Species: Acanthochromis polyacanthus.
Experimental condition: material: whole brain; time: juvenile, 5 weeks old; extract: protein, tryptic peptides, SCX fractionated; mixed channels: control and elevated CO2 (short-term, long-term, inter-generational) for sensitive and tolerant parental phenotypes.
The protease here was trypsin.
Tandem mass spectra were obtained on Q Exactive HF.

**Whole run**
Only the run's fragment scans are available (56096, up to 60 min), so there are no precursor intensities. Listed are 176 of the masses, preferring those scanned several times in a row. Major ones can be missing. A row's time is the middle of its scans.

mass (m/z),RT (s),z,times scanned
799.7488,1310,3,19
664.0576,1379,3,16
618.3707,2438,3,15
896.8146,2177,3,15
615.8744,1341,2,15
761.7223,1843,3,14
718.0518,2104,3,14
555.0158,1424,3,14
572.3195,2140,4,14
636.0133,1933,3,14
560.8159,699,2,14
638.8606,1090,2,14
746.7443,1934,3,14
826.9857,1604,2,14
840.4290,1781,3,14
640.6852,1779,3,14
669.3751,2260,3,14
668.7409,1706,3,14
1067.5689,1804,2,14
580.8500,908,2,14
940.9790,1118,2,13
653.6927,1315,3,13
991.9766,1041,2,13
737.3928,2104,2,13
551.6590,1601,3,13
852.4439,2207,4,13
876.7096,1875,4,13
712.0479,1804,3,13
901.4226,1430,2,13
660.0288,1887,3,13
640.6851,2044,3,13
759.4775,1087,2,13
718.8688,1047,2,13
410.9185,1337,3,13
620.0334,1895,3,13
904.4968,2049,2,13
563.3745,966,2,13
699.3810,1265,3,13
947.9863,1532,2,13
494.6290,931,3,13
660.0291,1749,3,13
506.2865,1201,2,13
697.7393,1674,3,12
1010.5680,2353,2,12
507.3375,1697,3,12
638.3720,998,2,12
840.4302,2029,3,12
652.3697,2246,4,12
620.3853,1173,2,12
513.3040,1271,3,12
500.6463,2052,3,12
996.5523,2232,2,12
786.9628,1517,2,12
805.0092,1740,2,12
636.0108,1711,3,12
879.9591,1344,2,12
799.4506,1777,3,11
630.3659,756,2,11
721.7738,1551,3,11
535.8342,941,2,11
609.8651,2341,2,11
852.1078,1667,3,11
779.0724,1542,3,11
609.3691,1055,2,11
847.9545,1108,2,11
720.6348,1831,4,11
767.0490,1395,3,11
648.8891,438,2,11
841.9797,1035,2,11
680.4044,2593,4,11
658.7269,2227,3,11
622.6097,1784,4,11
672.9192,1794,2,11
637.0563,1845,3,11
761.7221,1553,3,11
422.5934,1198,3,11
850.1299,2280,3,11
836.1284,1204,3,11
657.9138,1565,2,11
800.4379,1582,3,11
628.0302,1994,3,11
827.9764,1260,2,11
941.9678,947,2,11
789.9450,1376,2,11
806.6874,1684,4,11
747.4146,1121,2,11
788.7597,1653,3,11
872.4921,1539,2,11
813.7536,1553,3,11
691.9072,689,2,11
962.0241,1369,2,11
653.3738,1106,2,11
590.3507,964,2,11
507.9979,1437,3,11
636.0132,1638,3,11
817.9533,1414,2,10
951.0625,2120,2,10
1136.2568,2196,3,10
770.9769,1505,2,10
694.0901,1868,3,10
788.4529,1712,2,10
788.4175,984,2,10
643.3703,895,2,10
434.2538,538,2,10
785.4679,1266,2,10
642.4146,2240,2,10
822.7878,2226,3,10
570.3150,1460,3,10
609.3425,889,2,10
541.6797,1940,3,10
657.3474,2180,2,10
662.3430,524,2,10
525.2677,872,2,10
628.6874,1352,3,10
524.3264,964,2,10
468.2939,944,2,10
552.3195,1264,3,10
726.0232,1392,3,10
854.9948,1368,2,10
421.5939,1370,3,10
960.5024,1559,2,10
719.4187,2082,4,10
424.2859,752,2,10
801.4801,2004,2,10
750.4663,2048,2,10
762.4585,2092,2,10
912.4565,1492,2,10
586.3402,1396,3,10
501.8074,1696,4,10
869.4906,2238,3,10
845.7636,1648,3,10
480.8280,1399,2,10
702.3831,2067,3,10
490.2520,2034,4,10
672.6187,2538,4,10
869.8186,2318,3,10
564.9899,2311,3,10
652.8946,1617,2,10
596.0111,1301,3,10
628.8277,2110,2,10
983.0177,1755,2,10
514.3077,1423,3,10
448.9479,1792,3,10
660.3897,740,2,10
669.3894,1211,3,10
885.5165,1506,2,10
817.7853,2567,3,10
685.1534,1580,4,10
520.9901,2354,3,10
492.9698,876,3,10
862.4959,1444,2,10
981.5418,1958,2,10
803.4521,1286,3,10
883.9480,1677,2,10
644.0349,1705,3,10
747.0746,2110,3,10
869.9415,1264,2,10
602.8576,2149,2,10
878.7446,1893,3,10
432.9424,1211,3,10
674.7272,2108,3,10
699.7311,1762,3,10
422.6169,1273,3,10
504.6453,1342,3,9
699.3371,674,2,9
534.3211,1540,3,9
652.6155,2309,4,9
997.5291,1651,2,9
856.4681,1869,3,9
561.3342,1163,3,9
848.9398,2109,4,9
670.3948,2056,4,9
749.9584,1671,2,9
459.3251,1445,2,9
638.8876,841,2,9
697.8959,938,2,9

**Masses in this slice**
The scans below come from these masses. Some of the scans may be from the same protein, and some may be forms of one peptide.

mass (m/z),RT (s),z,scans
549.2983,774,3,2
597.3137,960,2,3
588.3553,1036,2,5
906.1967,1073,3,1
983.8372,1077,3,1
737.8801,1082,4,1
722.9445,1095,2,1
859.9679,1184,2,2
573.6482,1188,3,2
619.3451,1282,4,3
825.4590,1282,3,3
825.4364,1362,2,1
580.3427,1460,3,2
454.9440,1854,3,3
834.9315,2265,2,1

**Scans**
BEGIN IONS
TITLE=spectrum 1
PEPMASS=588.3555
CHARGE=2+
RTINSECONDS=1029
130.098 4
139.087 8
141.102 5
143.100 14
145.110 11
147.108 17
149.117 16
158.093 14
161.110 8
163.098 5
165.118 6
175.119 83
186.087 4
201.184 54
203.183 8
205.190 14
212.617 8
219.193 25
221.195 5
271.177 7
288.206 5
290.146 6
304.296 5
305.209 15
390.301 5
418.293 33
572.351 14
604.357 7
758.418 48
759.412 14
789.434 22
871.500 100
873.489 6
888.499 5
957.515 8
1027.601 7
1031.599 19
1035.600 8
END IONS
Ion assignments: y1-NH3 = 158.093, y1 = 175.119, internal GQ = 186.087, y2-NH3 = 271.177, y2 = 288.206, intact tag = 305.209, a1 = 390.301, b1 = 418.293, y5 = 572.351, b3 = 604.357, y7 = 758.418, b5 = 789.434, b6-NH3 = 871.500, b6 = 888.499
Candidate peptides:
#1 (itraq8)-LGEGQVIR | 95%
Source protein: peptidylprolyl isomerase (A0A3Q1GCX8)

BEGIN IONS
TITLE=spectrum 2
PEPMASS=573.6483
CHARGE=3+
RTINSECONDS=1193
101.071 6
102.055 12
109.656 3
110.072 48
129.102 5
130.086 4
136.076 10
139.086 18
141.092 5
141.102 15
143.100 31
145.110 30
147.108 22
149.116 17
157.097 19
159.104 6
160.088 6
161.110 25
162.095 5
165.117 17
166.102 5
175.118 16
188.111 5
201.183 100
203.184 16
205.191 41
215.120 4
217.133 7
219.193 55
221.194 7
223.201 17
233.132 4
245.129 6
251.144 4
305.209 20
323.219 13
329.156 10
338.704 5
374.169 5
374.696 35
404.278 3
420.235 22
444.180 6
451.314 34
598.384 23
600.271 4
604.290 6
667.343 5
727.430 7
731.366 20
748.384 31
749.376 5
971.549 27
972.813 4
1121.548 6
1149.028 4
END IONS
Ion assignments: imm. E = 102.055, intact tag = 305.209, internal RGD = 329.156, internal PFE = 374.169, b4^2+ = 374.696, b1 = 420.235, y1 = 451.314, y2 = 598.384, y3 = 727.430, b4-NH3 = 731.366, b4 = 748.384, y5 = 971.549, b7 = 1121.548
Candidate peptides:
#1 (itraq8)-DRGDPFEFK(itraq8) | 99%
Source protein: peptidylprolyl isomerase (A0A3Q1GCX8)

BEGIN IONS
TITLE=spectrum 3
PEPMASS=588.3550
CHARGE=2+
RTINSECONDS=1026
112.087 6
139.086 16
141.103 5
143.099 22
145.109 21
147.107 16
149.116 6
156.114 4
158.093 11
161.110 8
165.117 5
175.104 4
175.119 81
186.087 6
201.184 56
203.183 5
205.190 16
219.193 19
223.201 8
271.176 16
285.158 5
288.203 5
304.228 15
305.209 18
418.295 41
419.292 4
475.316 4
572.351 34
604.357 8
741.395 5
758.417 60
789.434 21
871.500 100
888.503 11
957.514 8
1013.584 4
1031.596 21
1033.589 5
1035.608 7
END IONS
The same precursor as scan 1 and at about the same time. Recurring here: that scan's b1, b3, b5, b6, y1, y2, y5 and y7.
Ion assignments: imm. R-NH3 = 112.087, y1-NH3 = 158.093, y1 = 175.119, internal GQ = 186.087, y2-NH3 = 271.176, y2 = 288.203, intact tag = 305.209, b1 = 418.295, b2 = 475.316, y5 = 572.351, b3 = 604.357, y7-NH3 = 741.395, y7 = 758.417, b5 = 789.434, b6 = 888.503
Candidate peptides:
#1 (itraq8)-LGEGQVIR | 99%
Source protein: peptidylprolyl isomerase (A0A3Q1GCX8)

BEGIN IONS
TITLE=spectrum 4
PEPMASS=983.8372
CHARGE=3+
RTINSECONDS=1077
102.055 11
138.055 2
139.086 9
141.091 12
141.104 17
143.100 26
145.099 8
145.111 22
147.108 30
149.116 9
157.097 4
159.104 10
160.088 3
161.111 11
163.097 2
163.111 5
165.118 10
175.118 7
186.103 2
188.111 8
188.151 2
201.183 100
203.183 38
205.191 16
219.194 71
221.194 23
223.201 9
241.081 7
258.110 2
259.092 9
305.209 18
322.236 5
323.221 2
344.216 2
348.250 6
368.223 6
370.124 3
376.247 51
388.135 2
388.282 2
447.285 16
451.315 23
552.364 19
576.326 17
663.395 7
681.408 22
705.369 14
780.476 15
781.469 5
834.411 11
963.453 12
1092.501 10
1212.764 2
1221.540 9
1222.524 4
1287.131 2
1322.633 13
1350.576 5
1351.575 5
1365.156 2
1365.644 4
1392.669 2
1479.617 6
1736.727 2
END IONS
Ion assignments: imm. E = 102.055, intact tag = 305.209, a1 = 348.250, internal EEE-H2O = 370.124, b1 = 376.247, internal EEE = 388.135, b2 = 447.285, y1 = 451.315, y2 = 552.364, b3 = 576.326, y3-H2O = 663.395, y3 = 681.408, b4 = 705.369, y4 = 780.476, b5 = 834.411, b6 = 963.453, b7 = 1092.501, y5 = 1212.764, b8 = 1221.540, y16^2+ = 1287.131, b9 = 1350.576, b9 iso1 = 1351.575, b10 = 1479.617, b12 = 1736.727
Candidate peptides:
#1 (itraq8)-AAEEEEEEEEQEK(itraq8)VETK(itraq8) at M+1 | 99%
Source protein: Prothymosin alpha-A-like (A0A3Q1FGC4)

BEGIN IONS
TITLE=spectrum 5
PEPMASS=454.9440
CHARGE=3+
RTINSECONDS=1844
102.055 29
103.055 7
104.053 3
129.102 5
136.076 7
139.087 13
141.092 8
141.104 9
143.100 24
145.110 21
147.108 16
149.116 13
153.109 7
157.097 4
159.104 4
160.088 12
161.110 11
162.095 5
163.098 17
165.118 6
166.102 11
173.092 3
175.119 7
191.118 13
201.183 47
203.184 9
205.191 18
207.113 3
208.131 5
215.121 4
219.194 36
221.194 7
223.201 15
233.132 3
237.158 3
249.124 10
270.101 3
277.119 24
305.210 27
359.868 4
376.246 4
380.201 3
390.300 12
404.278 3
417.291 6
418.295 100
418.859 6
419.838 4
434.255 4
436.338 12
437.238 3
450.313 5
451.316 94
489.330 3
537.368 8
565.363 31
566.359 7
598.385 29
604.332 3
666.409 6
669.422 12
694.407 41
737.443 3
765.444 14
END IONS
Ion assignments: no assignments
Candidate peptides: no peptide assigned

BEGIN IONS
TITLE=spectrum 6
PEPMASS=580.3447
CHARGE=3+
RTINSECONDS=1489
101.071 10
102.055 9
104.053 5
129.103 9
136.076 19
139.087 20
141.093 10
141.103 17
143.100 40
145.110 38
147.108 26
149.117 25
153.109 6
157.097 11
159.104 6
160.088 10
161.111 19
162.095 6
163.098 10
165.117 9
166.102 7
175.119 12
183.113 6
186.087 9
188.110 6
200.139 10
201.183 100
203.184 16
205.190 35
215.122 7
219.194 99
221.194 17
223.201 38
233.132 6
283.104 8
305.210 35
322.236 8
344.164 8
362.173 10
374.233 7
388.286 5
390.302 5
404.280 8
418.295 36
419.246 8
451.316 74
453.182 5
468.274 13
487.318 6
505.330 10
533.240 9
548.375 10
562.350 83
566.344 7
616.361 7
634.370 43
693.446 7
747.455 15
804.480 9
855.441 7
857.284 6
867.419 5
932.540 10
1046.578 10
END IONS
Ion assignments: imm. Q = 101.071, imm. E = 102.055, intact tag = 305.210, a1 = 390.302, b1 = 418.295, y1 = 451.316, y5^2+ = 468.274, b2-H2O = 487.318, b2 = 505.330, y2-H2O = 562.350, b3-H2O = 616.361, b3 = 634.370, y3 = 693.446, b4 = 747.455, b5 = 804.480, b6 = 932.540, b7 = 1046.578
Candidate peptides:
#1 (itraq8)-LSEIGQNIEK(itraq8) | 99%
Source protein: Formin binding protein 1b (A0A3Q1EKK0)

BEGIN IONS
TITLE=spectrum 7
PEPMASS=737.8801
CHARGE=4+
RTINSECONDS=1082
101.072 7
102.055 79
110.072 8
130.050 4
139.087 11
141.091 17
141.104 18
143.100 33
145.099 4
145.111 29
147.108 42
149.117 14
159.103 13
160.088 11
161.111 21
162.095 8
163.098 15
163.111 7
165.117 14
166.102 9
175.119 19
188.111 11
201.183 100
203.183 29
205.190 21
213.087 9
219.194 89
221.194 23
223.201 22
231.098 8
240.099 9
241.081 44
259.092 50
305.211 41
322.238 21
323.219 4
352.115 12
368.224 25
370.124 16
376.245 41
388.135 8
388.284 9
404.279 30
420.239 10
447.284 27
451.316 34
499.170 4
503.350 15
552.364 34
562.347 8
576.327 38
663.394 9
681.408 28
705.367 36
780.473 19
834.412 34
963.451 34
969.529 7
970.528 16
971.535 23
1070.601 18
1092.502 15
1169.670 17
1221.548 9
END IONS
Ion assignments: imm. Q = 101.072, imm. E = 102.055, intact tag = 305.211, internal EEE-H2O = 370.124, b1 = 376.245, internal EEE = 388.135, b2 = 447.284, y1 = 451.316, y2 = 552.364, b3 = 576.327, y3-H2O = 663.394, y3 = 681.408, b4 = 705.367, y4 = 780.473, b5 = 834.412, b6 = 963.451, b7 = 1092.502, b8 = 1221.548
Candidate peptides:
#1 (itraq8)-AAEEEEEEEEQEK(itraq8)VETK(itraq8) | 99%
Source protein: Prothymosin alpha-A-like (A0A3Q1FGC4)

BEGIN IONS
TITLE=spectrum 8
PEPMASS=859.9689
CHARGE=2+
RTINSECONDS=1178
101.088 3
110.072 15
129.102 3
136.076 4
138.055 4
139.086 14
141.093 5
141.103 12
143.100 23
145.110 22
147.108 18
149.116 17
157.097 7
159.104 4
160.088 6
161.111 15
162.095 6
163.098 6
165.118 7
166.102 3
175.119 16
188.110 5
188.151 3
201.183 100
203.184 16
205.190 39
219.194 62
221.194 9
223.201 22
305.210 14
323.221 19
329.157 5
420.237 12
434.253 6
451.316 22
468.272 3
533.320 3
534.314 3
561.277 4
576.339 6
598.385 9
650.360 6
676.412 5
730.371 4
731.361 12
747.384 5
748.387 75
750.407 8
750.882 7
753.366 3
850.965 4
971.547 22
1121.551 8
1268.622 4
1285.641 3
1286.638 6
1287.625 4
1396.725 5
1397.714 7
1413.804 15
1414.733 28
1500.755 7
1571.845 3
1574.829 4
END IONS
The same neutral mass as scan 2, at another charge and at about the same time. Shared peaks include scan 2's b1, b4, b7, y1, y2 and y5.
Ion assignments: intact tag = 305.210, internal RGD = 329.157, b1 = 420.237, y1 = 451.316, b7^2+ = 561.277, b2 = 576.339, y2 = 598.385, y8^2+ = 650.360, b4-H2O = 730.371, b4-NH3 = 731.361, b4 = 748.387, p-H2O^2+ = 850.965, y5 = 971.547, b7 = 1121.551, b8 = 1268.622
Candidate peptides:
#1 (itraq8)-DRGDPFEFK(itraq8) | 99%
Source protein: peptidylprolyl isomerase (A0A3Q1GCX8)

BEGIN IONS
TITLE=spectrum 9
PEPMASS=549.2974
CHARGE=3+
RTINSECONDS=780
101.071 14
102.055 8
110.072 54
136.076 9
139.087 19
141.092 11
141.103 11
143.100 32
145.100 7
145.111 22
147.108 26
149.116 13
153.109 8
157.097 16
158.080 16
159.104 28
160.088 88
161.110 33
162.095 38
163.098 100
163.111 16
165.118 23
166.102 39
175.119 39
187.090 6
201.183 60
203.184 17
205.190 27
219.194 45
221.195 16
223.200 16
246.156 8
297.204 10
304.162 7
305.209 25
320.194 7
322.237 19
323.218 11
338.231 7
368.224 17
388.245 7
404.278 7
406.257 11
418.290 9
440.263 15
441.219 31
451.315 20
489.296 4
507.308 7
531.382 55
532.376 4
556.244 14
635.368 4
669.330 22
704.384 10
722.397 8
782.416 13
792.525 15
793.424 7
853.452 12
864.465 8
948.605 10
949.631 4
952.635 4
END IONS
Ion assignments: imm. Q = 101.071, imm. E = 102.055, imm. H = 110.072, y1 = 175.119, y2 = 304.162, b1 = 406.257, y3 = 441.219, b2-H2O = 489.296, b2 = 507.308, y4 = 556.244, b3 = 635.368, y5 = 669.330, b4-H2O = 704.384, b4 = 722.397, y6 = 782.416, b5 = 793.424, y7 = 853.452, b6 = 864.465
Candidate peptides:
#1 (itraq8)-TTQSAAIIDHER | 99%
Source protein: Serine/threonine-protein kinase MRCK alpha (A0A3Q1FCH5)

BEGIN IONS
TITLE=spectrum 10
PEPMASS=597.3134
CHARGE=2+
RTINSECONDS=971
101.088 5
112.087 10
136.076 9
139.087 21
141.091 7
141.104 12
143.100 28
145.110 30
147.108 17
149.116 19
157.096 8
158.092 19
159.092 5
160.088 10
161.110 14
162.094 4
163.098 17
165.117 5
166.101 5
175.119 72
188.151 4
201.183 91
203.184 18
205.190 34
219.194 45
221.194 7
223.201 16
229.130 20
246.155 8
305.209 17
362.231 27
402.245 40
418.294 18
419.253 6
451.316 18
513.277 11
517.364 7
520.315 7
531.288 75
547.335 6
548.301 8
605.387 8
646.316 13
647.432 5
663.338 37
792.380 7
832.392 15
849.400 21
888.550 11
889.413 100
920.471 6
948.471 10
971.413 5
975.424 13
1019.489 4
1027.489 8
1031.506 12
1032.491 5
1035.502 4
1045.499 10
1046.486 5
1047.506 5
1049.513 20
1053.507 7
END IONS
Ion assignments: imm. R-NH3 = 112.087, y1-NH3 = 158.092, imm. W = 159.092, y1 = 175.119, y2-NH3 = 229.130, y2 = 246.155, intact tag = 305.209, b1 = 362.231, y4 = 402.245, y5-H2O = 513.277, a2 = 520.315, y5 = 531.288, y6 = 646.316, b3 = 663.338, b4 = 792.380, y7 = 832.392, b5 = 849.400, a6 = 920.471, b6 = 948.471
Candidate peptides:
#1 (itraq8)-GWDEGVAR | 99%
Source protein: peptidylprolyl isomerase (A0A3Q1GCX8)

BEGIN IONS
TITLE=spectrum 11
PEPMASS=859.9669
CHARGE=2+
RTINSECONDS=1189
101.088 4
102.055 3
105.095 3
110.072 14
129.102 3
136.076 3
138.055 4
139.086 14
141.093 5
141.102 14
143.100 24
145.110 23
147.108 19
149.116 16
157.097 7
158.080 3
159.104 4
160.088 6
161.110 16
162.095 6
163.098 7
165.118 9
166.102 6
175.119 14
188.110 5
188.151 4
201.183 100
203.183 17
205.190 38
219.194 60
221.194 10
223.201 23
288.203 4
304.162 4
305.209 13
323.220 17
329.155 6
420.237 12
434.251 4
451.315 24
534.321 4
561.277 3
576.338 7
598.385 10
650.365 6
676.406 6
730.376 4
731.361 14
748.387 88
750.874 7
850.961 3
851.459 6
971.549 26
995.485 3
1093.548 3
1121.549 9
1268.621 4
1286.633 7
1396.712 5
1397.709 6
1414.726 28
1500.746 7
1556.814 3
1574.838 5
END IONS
Same neutral mass as scan 2, at another charge and at about the same time. Shared peaks include scan 2's b1, b4, b7, y1, y2 and y5.
Ion assignments: imm. E = 102.055, intact tag = 305.209, internal RGD = 329.155, b1 = 420.237, y1 = 451.315, b7^2+ = 561.277, b2 = 576.338, y2 = 598.385, b4-H2O = 730.376, b4-NH3 = 731.361, b4 = 748.387, p-H2O^2+ = 850.961, p-NH3^2+ = 851.459, y5 = 971.549, a7 = 1093.548, b7 = 1121.549, b8 = 1268.621
Candidate peptides:
#1 (itraq8)-DRGDPFEFK(itraq8) | 99%
Source protein: peptidylprolyl isomerase (A0A3Q1GCX8)

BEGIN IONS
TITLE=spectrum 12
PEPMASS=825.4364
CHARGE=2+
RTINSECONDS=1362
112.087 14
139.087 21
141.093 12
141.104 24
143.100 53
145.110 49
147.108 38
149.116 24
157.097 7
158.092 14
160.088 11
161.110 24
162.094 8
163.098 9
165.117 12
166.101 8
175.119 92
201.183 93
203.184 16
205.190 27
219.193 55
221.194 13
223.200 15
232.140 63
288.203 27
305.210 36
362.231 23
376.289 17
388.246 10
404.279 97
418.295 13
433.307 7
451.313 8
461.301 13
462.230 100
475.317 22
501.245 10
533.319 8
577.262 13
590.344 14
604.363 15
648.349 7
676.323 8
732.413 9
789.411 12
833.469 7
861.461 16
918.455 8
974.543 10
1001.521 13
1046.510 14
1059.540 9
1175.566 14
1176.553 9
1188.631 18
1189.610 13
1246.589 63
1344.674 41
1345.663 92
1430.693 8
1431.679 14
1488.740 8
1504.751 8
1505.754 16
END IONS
Ion assignments: no assignments
Candidate peptides: no peptide assigned

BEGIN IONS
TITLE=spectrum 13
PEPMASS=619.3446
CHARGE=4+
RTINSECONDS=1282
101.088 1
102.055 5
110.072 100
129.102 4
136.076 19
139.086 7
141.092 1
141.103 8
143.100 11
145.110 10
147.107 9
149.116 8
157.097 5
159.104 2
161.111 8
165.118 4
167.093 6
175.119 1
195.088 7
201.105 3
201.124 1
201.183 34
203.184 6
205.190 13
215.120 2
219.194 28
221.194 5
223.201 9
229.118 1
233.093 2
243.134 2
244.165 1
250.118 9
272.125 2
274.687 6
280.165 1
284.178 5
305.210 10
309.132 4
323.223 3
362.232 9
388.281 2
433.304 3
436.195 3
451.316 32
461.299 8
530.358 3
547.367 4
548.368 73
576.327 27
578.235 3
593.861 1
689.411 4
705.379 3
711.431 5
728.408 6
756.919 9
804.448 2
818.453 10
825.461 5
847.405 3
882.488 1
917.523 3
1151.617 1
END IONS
Ion assignments: imm. E = 102.055, imm. H = 110.072, imm. Y = 136.076, internal GH-CO = 167.093, internal GH = 195.088, internal DI-CO = 201.124, internal DI = 229.118, internal IE = 243.134, y2^2+ = 274.687, intact tag = 305.210, internal GHN = 309.132, b1 = 362.232, a2 = 433.304, y1 = 451.316, b2 = 461.299, y2-H2O = 530.358, y2 = 548.368, b3 = 576.327, b8^2+ = 593.861, b4 = 689.411, y3 = 711.431, b11^2+ = 728.408, b12^2+ = 756.919, b5 = 818.453, p^3+ = 825.461, b6 = 917.523
Candidate peptides:
#1 (itraq8)-GVDIEVLRPGDGHNYPK(itraq8) | 99%
Source protein: peptidylprolyl isomerase (A0A3Q1GCX8)

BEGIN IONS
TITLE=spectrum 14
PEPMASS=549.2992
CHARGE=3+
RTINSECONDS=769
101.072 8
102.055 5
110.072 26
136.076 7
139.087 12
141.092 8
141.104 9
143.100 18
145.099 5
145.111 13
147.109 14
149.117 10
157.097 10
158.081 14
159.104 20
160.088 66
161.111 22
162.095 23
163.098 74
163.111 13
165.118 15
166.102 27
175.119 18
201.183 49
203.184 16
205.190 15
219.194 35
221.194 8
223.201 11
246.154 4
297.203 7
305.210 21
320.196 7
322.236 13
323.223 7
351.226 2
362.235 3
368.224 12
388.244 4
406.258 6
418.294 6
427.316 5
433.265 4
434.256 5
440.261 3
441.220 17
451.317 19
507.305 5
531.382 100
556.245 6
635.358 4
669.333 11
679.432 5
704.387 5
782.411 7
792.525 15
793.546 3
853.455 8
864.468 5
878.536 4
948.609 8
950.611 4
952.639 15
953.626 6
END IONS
Same precursor as scan 9 and at about the same time. Shared peaks include that scan's b3, b6, y1, y3, y4, y5, y6 and y7.
Ion assignments: imm. Q = 101.072, imm. E = 102.055, imm. H = 110.072, y1 = 175.119, intact tag = 305.210, b1 = 406.258, y3 = 441.220, b2 = 507.305, y4 = 556.245, b3 = 635.358, y5 = 669.333, b4-H2O = 704.387, y6 = 782.411, y7 = 853.455, b6 = 864.468
Candidate peptides:
#1 (itraq8)-TTQSAAIIDHER | 90%
Source protein: Serine/threonine-protein kinase MRCK alpha (A0A3Q1FCH5)

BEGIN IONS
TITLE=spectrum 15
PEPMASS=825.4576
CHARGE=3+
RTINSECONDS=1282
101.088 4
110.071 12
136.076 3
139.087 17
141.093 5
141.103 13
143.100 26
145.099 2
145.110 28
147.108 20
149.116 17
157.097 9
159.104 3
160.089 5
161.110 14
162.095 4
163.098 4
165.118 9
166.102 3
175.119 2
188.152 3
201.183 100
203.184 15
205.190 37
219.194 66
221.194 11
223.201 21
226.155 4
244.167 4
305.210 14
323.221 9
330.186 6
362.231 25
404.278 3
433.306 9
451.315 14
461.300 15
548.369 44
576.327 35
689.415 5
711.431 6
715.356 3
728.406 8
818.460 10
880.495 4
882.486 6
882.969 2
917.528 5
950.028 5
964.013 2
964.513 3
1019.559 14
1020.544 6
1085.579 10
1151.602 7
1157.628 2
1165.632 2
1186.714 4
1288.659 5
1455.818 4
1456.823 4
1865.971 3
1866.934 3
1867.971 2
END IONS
Same neutral mass as scan 13, at another charge and at about the same time. Recurring here: scan 13's b3, b4, b5, b6, b11^2+, y1, y2 and y3.
Ion assignments: imm. H = 110.071, imm. Y = 136.076, intact tag = 305.210, b1 = 362.231, a2 = 433.306, y1 = 451.315, b2 = 461.300, y2 = 548.369, b3 = 576.327, b4 = 689.415, y3 = 711.431, b11^2+ = 728.406, b5 = 818.460, b14^2+ = 882.486, b6 = 917.528, y14^2+ = 950.028, b15^2+ = 964.013, b15^2+ iso1 = 964.513, y6 = 1019.559, b8 = 1186.714, y9 = 1288.659, b11 = 1455.818, b11 iso1 = 1456.823
Candidate peptides:
#1 (itraq8)-GVDIEVLRPGDGHNYPK(itraq8) | 99%
Source protein: peptidylprolyl isomerase (A0A3Q1GCX8)

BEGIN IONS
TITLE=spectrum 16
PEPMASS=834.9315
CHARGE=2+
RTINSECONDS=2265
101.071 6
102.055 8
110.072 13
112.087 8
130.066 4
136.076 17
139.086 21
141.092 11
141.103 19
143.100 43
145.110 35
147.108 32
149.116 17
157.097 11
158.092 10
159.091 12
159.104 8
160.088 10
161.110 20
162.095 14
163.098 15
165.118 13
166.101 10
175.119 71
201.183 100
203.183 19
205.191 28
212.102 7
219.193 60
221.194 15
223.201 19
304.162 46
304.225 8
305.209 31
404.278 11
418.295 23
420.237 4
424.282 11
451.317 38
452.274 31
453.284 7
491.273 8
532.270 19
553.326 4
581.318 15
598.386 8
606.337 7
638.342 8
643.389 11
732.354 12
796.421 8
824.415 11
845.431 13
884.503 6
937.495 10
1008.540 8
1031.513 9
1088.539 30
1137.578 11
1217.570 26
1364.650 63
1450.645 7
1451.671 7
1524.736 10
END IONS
Ion assignments: imm. E = 102.055, imm. R-NH3 = 112.087, y1-NH3 = 158.092, imm. W = 159.091, y1 = 175.119, y2 = 304.162, intact tag = 305.209, a1 = 424.282, b1 = 452.274, y4 = 532.270, a2 = 553.326, b2 = 581.318, b3 = 638.342, y6 = 732.354, a4 = 796.421, b4 = 824.415, y7 = 845.431, b5 = 937.495, b6 = 1008.540, y8 = 1031.513, y9 = 1088.539, b7 = 1137.578, y10 = 1217.570
Candidate peptides:
#1 (itraq8)-FEGWLAEVEER | 99%
Source protein: Formin binding protein 1b (A0A3Q1EKK0)

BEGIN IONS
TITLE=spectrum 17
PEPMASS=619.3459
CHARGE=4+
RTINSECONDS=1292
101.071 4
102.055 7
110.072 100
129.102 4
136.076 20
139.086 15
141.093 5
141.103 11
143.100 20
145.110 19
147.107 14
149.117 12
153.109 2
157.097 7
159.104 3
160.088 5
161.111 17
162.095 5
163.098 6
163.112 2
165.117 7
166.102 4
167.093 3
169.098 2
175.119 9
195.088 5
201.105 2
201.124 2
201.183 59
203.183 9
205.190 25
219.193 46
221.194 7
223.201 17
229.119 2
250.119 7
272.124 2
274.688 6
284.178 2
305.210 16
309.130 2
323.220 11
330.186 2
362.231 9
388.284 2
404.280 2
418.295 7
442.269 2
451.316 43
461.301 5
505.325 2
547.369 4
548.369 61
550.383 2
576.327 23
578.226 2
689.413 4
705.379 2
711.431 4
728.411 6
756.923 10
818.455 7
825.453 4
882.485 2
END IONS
The same neutral mass as scan 15, in a different charge state and at about the same time. The peaks in common include scan 15's b2, b3, b4, b5, b11^2+, y1, y2 and y3.
Ion assignments: imm. E = 102.055, imm. H = 110.072, imm. Y = 136.076, internal GH-CO = 167.093, internal GH = 195.088, internal DI-CO = 201.124, internal DI = 229.119, y2^2+ = 274.688, intact tag = 305.210, internal GHN = 309.130, b1 = 362.231, y1 = 451.316, b2 = 461.301, y2 = 548.369, b3 = 576.327, internal PGDGHN = 578.226, b4 = 689.413, y3 = 711.431, b11^2+ = 728.411, b12^2+ = 756.923, b5 = 818.455, b13^2+ = 825.453
Candidate peptides:
#1 (itraq8)-GVDIEVLRPGDGHNYPK(itraq8) | 99%
Source protein: peptidylprolyl isomerase (A0A3Q1GCX8)

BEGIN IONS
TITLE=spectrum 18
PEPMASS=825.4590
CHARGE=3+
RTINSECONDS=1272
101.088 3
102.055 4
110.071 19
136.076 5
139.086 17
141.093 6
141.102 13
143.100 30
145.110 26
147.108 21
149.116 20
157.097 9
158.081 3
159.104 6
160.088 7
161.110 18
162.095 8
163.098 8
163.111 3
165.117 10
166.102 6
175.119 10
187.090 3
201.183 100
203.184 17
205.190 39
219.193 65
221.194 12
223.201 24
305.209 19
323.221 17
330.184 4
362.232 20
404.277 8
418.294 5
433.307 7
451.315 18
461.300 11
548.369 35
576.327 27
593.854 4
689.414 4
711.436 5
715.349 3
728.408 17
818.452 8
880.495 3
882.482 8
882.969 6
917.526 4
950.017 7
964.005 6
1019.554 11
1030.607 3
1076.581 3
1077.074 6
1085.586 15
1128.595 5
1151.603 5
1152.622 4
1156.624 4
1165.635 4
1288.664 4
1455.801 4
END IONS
The same neutral mass as scan 17, in a different charge state and at about the same time. Shared peaks include scan 17's b2, b3, b4, b5, b11^2+, y1, y2 and y3.
Ion assignments: imm. E = 102.055, imm. H = 110.071, imm. Y = 136.076, intact tag = 305.209, b1 = 362.232, a2 = 433.307, y1 = 451.315, b2 = 461.300, y2 = 548.369, b3 = 576.327, b8^2+ = 593.854, b4 = 689.414, y3 = 711.436, b11^2+ = 728.408, b5 = 818.452, b14^2+ = 882.482, b6 = 917.526, y14^2+ = 950.017, b15^2+ = 964.005, y6 = 1019.554, b7 = 1030.607, y9 = 1288.664, b11 = 1455.801
Candidate peptides:
#1 (itraq8)-GVDIEVLRPGDGHNYPK(itraq8) | 99%
Source protein: peptidylprolyl isomerase (A0A3Q1GCX8)

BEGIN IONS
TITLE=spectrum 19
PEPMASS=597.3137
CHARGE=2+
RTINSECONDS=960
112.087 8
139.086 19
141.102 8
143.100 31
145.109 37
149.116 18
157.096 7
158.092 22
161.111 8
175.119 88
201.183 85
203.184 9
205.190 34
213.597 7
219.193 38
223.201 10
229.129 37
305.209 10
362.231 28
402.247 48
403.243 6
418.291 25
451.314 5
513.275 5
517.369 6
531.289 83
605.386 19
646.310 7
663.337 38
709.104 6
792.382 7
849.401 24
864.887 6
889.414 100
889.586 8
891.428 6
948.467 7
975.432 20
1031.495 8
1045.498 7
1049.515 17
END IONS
Same precursor as scan 10 and at about the same time. Recurring here: scan 10's b3, b4, b5, b6, y1, y4, y5 and y6.
Ion assignments: imm. R-NH3 = 112.087, internal GV = 157.096, y1-NH3 = 158.092, y1 = 175.119, y2-NH3 = 229.129, intact tag = 305.209, b1 = 362.231, y4 = 402.247, y5-H2O = 513.275, y5 = 531.289, y6 = 646.310, b3 = 663.337, b4 = 792.382, b5 = 849.401, b6 = 948.467
Candidate peptides:
#1 (itraq8)-GWDEGVAR | 99%
Source protein: peptidylprolyl isomerase (A0A3Q1GCX8)

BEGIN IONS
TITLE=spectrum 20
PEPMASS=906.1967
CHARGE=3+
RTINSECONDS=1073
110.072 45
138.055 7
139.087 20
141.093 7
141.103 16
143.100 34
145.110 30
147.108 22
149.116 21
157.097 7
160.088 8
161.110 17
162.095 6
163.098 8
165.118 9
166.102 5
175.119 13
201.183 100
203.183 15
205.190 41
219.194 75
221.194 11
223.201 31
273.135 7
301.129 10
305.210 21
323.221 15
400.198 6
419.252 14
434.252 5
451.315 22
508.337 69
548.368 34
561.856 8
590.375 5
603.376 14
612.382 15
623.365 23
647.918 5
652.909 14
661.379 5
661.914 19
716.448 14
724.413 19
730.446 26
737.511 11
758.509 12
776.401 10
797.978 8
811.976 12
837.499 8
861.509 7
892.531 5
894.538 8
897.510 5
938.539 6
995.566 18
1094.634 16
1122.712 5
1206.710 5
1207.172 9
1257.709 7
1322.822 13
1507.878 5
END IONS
Ion assignments: imm. H = 110.072, intact tag = 305.210, internal VHY = 400.198, y5^2+ = 419.252, y1 = 451.315, y2 = 508.337, b5^2+ = 561.856, b6-H2O^2+ = 603.376, b6^2+ = 612.382, y3 = 623.365, b7-H2O^2+ = 652.909, b7^2+ = 661.914, y4 = 724.413, b8^2+ = 730.446, b1 = 737.511, b9^2+ = 811.976, y5 = 837.499, b10^2+ = 861.509, y6 = 938.539, y7 = 995.566, y8 = 1094.634, b5 = 1122.712, b7 = 1322.822
Candidate peptides:
#1 (itraq8)-K(itraq8)GQTVTVHYVGTLTN(deam)GK(itraq8) | 99%
Source protein: peptidylprolyl isomerase (A0A3Q1GCX8)

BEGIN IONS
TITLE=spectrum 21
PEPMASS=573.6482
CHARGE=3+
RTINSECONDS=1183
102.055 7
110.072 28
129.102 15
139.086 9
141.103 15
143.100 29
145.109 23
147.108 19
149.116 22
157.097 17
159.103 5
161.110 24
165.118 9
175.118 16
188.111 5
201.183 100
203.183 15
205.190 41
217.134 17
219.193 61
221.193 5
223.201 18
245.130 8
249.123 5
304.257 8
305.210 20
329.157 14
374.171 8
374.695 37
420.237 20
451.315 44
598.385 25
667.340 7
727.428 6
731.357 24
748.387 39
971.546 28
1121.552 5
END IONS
The same precursor as scan 2 and at about the same time. Recurring here: that scan's b1, b4, b4^2+, b7, y1, y2, y3 and y5.
Ion assignments: imm. E = 102.055, intact tag = 305.210, internal RGD = 329.157, internal PFE = 374.171, b4^2+ = 374.695, b1 = 420.237, y1 = 451.315, y2 = 598.385, y3 = 727.428, b4-NH3 = 731.357, b4 = 748.387, y5 = 971.546, b7 = 1121.552
Candidate peptides:
#1 (itraq8)-DRGDPFEFK(itraq8) | 99%
Source protein: peptidylprolyl isomerase (A0A3Q1GCX8)

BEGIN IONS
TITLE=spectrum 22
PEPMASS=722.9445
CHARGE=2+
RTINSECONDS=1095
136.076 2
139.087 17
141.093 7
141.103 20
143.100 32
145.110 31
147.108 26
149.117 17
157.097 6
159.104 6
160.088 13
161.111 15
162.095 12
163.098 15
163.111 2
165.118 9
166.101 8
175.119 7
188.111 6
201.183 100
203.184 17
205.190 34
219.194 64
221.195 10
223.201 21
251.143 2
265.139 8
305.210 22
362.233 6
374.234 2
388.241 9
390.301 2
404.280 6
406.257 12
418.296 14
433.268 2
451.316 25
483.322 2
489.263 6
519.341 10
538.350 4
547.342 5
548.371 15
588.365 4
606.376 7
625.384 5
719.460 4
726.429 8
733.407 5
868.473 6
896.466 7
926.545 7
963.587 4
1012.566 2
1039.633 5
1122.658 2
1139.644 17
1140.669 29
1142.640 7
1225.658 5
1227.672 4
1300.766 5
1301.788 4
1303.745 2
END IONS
Ion assignments: intact tag = 305.210, b1 = 406.257, y1 = 451.316, b2 = 519.341, y2 = 538.350, b3-H2O = 588.365, b3 = 606.376, y3 = 625.384, b4 = 719.460, y4 = 726.429, y6 = 926.545, y7 = 1039.633
Candidate peptides:
#1 (itraq8)-TLSLTSSK(itraq8) | 90%
Source protein: Leucine-rich repeat-containing protein 15-like (A0A3Q1F618)

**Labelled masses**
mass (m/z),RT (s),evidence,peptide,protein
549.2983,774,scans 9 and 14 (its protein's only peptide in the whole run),(itraq8)-TTQSAAIIDHER,Serine/threonine-protein kinase MRCK alpha (A0A3Q1FCH5) (rests on one peptide)
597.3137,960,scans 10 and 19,(itraq8)-GWDEGVAR,peptidylprolyl isomerase (A0A3Q1GCX8)
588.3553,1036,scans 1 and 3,(itraq8)-LGEGQVIR,peptidylprolyl isomerase (A0A3Q1GCX8)
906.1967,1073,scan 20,(itraq8)-K(itraq8)GQTVTVHYVGTLTN(deam)GK(itraq8),peptidylprolyl isomerase (A0A3Q1GCX8)
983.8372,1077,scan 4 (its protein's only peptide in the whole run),(itraq8)-AAEEEEEEEEQEK(itraq8)VETK(itraq8) at M+1,Prothymosin alpha-A-like (A0A3Q1FGC4) (rests on one peptide)
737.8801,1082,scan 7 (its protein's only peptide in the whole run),(itraq8)-AAEEEEEEEEQEK(itraq8)VETK(itraq8),Prothymosin alpha-A-like (A0A3Q1FGC4) (rests on one peptide)
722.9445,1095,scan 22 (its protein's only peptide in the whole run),(itraq8)-TLSLTSSK(itraq8),Leucine-rich repeat-containing protein 15-like (A0A3Q1F618) (rests on one peptide)
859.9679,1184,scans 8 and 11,(itraq8)-DRGDPFEFK(itraq8),peptidylprolyl isomerase (A0A3Q1GCX8)
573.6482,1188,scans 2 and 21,(itraq8)-DRGDPFEFK(itraq8),peptidylprolyl isomerase (A0A3Q1GCX8)
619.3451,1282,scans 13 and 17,(itraq8)-GVDIEVLRPGDGHNYPK(itraq8),peptidylprolyl isomerase (A0A3Q1GCX8)
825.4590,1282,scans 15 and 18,(itraq8)-GVDIEVLRPGDGHNYPK(itraq8),peptidylprolyl isomerase (A0A3Q1GCX8)
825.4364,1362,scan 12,unknown,-
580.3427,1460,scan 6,(itraq8)-LSEIGQNIEK(itraq8),Formin binding protein 1b (A0A3Q1EKK0)
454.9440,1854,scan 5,unknown,-
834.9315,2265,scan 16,(itraq8)-FEGWLAEVEER,Formin binding protein 1b (A0A3Q1EKK0)

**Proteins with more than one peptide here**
- Scans 1, 2, 3, 8, 10, 11, 13, 15, 17, 18, 19, 20 and 21: 5 peptides of peptidylprolyl isomerase (A0A3Q1GCX8). These scans cover residues 2-35 and 42-66 of its 108 residues.
- Scans 6 and 16: 2 peptides of Formin binding protein 1b (A0A3Q1EKK0). These scans cover residues 475-484 and 492-502 of its 651 residues.